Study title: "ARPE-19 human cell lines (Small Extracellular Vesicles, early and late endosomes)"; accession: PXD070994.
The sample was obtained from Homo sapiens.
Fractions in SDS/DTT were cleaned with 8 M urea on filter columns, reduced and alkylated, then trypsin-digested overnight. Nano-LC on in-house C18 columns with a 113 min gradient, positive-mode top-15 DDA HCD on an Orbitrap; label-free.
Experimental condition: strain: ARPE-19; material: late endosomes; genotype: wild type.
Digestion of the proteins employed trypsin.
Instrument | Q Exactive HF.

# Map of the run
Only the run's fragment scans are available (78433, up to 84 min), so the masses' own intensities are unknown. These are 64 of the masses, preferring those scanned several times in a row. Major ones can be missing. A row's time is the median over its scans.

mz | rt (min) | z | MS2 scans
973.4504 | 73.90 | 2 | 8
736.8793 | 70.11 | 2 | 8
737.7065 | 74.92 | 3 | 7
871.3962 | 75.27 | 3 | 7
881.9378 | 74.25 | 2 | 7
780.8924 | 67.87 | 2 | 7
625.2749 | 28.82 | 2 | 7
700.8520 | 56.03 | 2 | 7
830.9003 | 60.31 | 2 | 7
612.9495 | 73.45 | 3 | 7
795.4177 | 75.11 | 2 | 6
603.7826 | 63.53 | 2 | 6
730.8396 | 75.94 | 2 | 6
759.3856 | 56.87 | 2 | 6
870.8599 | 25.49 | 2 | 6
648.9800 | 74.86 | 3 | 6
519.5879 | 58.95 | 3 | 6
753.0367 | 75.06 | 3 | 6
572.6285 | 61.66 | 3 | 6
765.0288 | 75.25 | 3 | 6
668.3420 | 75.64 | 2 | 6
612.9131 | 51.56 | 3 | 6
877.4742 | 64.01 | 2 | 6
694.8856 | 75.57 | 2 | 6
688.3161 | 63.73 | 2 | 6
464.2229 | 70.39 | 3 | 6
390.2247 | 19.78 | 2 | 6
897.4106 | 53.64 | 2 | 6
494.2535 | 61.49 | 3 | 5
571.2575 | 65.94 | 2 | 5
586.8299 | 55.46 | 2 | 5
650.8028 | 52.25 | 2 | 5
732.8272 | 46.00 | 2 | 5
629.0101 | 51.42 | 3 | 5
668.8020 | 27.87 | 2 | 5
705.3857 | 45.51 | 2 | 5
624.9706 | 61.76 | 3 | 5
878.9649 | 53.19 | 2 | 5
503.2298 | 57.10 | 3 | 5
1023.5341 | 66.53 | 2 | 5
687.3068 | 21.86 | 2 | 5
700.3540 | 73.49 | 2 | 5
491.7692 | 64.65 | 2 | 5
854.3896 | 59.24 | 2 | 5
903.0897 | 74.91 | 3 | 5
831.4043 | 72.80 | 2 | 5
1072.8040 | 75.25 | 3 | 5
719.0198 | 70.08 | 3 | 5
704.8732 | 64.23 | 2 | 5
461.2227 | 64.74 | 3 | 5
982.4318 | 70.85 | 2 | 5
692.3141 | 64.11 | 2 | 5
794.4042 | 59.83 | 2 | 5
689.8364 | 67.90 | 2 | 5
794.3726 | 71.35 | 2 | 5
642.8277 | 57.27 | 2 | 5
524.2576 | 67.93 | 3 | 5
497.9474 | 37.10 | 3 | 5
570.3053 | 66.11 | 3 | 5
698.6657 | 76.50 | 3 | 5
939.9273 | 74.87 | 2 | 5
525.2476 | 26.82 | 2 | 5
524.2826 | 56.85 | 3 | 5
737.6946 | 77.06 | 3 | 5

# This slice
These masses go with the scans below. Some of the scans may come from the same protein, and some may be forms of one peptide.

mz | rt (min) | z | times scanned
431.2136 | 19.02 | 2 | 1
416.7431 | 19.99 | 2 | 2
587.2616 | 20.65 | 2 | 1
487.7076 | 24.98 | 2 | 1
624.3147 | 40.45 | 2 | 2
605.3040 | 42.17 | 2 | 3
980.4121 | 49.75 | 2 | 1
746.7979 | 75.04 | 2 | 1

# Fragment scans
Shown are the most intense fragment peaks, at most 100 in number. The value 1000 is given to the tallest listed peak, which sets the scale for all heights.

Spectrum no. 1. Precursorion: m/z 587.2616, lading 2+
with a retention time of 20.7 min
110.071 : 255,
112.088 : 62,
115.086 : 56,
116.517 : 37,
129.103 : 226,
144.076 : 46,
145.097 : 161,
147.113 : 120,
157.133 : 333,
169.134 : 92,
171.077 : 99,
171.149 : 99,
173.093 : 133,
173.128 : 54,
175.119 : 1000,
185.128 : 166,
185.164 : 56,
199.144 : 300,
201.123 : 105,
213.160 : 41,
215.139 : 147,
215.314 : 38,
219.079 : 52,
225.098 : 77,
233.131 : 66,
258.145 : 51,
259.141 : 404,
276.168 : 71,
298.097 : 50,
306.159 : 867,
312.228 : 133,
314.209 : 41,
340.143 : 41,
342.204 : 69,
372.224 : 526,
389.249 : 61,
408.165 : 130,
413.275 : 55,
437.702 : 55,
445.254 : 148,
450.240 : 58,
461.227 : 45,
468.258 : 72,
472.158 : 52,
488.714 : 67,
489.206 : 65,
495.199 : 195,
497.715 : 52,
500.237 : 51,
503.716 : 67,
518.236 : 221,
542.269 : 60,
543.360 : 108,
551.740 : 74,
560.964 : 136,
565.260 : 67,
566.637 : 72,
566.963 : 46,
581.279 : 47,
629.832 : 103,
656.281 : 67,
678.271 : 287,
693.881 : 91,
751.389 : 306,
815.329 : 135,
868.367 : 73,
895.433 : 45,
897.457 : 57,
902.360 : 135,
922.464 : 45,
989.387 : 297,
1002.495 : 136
Peak assignments: {"immonium H": 110.071, "immonium R-NH3": 112.088, "a2": 157.133, "int(LS-CO)": 173.128, "y1": 175.119, "b2": 185.128, "int(LS)": 201.123, "int(SH)": 225.098, "int(HC(cam))": 298.097, "y2": 306.159, "y6++": 408.165, "int(SSHC(cam))": 472.158, "y8++": 495.199, "y4": 518.236, "y9++": 551.740, "b6": 656.281, "y5": 678.271, "y6": 815.329, "b8": 868.367, "y7": 902.360, "y8": 989.387}
Call: ALSSHC(cam)PDMR - 99%
Protein: Beta-1,4-glucuronyltransferase 1 (B4GAT1, O43505)

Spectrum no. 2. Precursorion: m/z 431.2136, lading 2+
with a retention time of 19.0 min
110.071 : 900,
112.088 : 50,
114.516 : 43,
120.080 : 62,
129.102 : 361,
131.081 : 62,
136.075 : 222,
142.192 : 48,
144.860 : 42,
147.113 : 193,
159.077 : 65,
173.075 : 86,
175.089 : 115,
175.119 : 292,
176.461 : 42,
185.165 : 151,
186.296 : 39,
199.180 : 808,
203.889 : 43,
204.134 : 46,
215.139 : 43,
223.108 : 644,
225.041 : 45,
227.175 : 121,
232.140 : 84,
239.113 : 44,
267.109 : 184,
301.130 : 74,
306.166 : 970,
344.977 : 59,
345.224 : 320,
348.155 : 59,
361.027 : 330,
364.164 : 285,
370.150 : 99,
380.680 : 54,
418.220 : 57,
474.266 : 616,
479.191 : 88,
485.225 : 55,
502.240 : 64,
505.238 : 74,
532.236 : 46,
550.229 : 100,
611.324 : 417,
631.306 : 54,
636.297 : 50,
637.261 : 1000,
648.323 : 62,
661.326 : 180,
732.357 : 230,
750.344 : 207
Peak assignments: {"immonium H": 110.071, "immonium R-NH3": 112.088, "immonium Y": 136.075, "y1": 175.119, "a2": 223.108, "y2": 232.140, "int(HE-CO)": 239.113, "int(HE)": 267.109, "int(YH)": 301.130, "y5++": 306.166, "y3": 345.224, "b3-H2O": 370.150, "y4": 474.266, "y5": 611.324}
Call: SYHEIGR - 90%
Protein: Electrogenic sodium bicarbonate cotransporter 1 (SLC4A4, Q9Y6R1)

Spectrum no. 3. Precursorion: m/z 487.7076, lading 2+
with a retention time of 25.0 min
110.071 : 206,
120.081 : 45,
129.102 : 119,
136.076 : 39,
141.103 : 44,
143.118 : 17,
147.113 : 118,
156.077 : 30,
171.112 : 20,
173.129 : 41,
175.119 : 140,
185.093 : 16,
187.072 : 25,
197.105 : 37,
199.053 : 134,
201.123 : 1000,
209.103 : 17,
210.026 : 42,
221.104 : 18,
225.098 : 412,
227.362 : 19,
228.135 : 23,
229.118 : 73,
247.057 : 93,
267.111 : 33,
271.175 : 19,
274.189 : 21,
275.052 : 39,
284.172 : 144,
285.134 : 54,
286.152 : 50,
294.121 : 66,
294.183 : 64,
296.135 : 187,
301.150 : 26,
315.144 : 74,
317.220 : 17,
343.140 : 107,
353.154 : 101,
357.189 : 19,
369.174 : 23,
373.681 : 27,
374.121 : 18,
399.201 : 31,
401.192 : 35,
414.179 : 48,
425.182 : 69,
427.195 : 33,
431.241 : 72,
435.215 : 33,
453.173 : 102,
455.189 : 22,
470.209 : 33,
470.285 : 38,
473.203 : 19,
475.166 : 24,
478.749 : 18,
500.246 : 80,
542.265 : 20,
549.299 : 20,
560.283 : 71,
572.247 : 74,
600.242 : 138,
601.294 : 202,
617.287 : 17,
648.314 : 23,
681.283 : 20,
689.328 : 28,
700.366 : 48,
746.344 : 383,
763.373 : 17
Peak assignments: {"immonium H": 110.071, "y1-H2O": 129.102, "y1": 147.113, "a2": 247.057, "b2": 275.052, "y2": 284.172, "y5++": 301.150, "b3": 374.121, "y3": 399.201, "b4": 475.166, "y4": 500.246, "y5": 601.294, "y6": 700.366}
Call: C(pyrocam)MVTTDHK - 75%; else another sequence or form - 25%
Protein: Trafficking protein particle complex subunit 10 (TRAPPC10, P48553), if the peptide is right

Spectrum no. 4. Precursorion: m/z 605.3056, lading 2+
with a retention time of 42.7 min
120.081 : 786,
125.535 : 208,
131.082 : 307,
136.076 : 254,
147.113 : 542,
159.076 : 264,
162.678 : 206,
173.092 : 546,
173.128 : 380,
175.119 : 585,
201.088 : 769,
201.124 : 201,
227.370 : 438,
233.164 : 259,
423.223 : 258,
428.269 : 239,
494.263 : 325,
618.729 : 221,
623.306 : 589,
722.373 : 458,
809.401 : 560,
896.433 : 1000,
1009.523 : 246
Peak assignments: {"immonium F": 120.081, "y1": 147.113, "a2": 173.092, "int(LS-CO)": 173.128, "b2": 201.088, "int(LS)": 201.124, "y3": 423.223, "y4": 494.263, "y5": 623.306, "y6": 722.373, "y7": 809.401, "y8": 896.433, "y9": 1009.523}
Call: EALSSVEAFEK - 99%
Protein: Trafficking protein particle complex subunit 10 (TRAPPC10, P48553)

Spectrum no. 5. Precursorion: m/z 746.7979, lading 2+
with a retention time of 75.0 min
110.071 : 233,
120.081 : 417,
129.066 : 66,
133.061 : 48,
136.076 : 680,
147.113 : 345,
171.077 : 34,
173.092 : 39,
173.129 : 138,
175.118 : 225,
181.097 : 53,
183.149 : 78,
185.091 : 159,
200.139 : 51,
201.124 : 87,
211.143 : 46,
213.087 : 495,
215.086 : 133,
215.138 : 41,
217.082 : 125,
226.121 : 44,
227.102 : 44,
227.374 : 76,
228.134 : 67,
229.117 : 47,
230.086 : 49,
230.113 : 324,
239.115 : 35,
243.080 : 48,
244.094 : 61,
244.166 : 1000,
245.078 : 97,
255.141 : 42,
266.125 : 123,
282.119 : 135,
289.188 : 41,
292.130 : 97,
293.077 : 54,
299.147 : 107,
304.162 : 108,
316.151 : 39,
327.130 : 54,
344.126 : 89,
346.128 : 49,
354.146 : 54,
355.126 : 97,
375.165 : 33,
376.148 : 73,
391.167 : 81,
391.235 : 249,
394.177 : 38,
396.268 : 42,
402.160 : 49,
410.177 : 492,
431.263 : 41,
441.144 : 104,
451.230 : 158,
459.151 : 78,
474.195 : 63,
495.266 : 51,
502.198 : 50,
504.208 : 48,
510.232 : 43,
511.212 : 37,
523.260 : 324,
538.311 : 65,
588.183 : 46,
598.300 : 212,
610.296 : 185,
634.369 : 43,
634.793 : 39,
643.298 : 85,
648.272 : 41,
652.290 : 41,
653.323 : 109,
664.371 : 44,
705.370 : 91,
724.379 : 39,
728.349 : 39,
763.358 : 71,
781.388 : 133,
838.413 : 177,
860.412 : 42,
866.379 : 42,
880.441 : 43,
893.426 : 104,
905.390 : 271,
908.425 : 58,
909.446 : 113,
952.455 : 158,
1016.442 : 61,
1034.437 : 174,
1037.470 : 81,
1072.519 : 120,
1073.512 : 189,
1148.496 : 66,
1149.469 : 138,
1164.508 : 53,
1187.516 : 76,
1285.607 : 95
Peak assignments: {"immonium F": 120.081, "y1": 175.118, "a2": 215.086, "b2": 243.080, "y2": 304.162, "b3": 344.126, "b4-H2O": 441.144, "y3": 451.230, "b4": 459.151, "y4": 598.300, "y5-NH3": 728.349, "y6": 905.390, "y7-H2O": 1016.442, "y7": 1034.437, "y8": 1149.469}
Call: C(pyrocam)VTDEC(cam)FFFER - 75%; else another sequence or form - 25%
Protein: Fibroblast growth factor 2 (FGF2, P09038), if the peptide is right

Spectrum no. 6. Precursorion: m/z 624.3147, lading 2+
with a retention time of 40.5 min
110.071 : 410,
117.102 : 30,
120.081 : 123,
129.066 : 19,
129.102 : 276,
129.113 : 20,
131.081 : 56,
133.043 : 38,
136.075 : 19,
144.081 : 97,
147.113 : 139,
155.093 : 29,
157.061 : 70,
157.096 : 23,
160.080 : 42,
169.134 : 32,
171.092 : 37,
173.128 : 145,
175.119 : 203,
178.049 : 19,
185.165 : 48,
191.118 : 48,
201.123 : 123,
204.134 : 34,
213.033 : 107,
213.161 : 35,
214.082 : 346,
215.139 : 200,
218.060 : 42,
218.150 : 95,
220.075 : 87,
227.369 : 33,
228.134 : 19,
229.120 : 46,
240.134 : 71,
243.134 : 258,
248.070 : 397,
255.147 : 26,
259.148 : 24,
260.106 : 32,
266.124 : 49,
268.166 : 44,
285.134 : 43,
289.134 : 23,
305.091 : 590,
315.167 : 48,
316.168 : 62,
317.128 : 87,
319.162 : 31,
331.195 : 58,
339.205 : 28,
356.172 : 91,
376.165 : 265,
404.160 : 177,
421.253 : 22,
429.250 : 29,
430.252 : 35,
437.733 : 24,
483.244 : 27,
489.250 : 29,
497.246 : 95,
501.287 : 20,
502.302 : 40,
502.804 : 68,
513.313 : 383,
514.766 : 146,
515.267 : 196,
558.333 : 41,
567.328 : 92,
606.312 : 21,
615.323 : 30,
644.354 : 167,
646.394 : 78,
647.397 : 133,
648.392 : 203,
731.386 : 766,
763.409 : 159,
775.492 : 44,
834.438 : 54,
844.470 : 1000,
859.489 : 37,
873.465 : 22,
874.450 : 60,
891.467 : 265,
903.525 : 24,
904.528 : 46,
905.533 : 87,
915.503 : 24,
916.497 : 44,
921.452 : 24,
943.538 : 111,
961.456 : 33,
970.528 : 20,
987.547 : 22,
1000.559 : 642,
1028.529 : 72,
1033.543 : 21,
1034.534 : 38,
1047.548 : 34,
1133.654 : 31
Peak assignments: {"int(GV-CO)": 129.102, "immonium R": 129.113, "immonium C(cam)": 133.043, "int(GV)": 157.096, "int(IS-CO)": 173.128, "y1": 175.119, "int(VI-CO)": 185.165, "int(IS)": 201.123, "int(VI)": 213.161, "int(C(cam)G)": 218.060, "a2": 220.075, "b2": 248.070, "int(PVA)": 268.166, "b3": 305.091, "int(C(cam)GV)": 317.128, "int(PVAA)": 339.205, "a4": 376.165, "b4": 404.160, "y5": 513.313, "y6": 644.354, "y7": 731.386, "y8": 844.470, "y9": 943.538, "y10": 1000.559}
Call: SC(cam)GVISMPVAAR - 99%
Protein: Trafficking protein particle complex subunit 10 (TRAPPC10, P48553)

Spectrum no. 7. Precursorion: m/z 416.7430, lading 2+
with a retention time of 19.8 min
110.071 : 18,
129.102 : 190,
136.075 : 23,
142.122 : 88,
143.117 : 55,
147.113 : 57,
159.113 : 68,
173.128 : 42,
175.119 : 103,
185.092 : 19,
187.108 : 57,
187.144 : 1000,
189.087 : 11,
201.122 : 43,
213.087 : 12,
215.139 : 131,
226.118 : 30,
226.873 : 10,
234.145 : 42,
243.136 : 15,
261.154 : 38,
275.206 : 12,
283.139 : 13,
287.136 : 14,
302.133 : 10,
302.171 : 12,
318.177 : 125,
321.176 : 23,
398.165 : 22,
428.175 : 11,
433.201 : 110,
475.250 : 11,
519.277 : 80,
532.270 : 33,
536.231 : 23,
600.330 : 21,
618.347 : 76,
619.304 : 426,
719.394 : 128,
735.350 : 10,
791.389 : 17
Peak assignments: {"y1-H2O": 129.102, "y1": 147.113, "int(TV-CO)": 173.128, "int(PS)": 185.092, "a2": 187.144, "int(TV)": 201.122, "b2": 215.139, "y2": 234.145, "y3": 321.176, "y5": 519.277, "y6-H2O": 600.330, "y6": 618.347, "y7": 719.394}
Call: ITVTPSSK - 99%
Protein: BOS complex subunit NOMO1 (NOMO1, Q15155) (or a close relative)
Likely interfering peptide: TISVDGNK, 2+, precursor 417.22. Ions: y2 261.154, b3 302.171, y3 318.177, y4 433.201, y5 532.270, y6 619.304

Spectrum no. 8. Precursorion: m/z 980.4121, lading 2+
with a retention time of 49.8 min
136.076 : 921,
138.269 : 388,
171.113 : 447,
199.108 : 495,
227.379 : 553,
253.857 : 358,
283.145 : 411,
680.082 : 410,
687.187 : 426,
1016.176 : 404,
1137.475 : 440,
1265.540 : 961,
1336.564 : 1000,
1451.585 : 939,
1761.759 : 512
Peak assignments: {"immonium Y": 136.076, "a2": 171.113, "b2": 199.108, "y9": 1137.475, "y11": 1265.540, "y12": 1336.564, "y13": 1451.585}
Call: TPYFDAGASC(cam)TEQEMPR - 90%
Protein: Nectin-2 (NECTIN2, Q92692)

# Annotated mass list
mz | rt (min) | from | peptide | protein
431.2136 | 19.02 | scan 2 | SYHEIGR | SLC4A4
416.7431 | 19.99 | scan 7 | ITVTPSSK | NOMO1 (or a close relative)
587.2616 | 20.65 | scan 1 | ALSSHC(cam)PDMR | B4GAT1
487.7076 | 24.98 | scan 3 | C(pyrocam)MVTTDHK (uncertain) | TRAPPC10, if the peptide is right
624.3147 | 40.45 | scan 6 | SC(cam)GVISMPVAAR | TRAPPC10
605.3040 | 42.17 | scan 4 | EALSSVEAFEK | TRAPPC10
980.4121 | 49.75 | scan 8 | TPYFDAGASC(cam)TEQEMPR | NECTIN2
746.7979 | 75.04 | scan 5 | C(pyrocam)VTDEC(cam)FFFER (uncertain) | FGF2, if the peptide is right

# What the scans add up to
- Scans 4 and 6: 2 peptides of Trafficking protein particle complex subunit 10 (TRAPPC10, P48553). These scans cover residues 446-456 and 1129-1140 of its 1259 residues. Scan 3 may belong here too.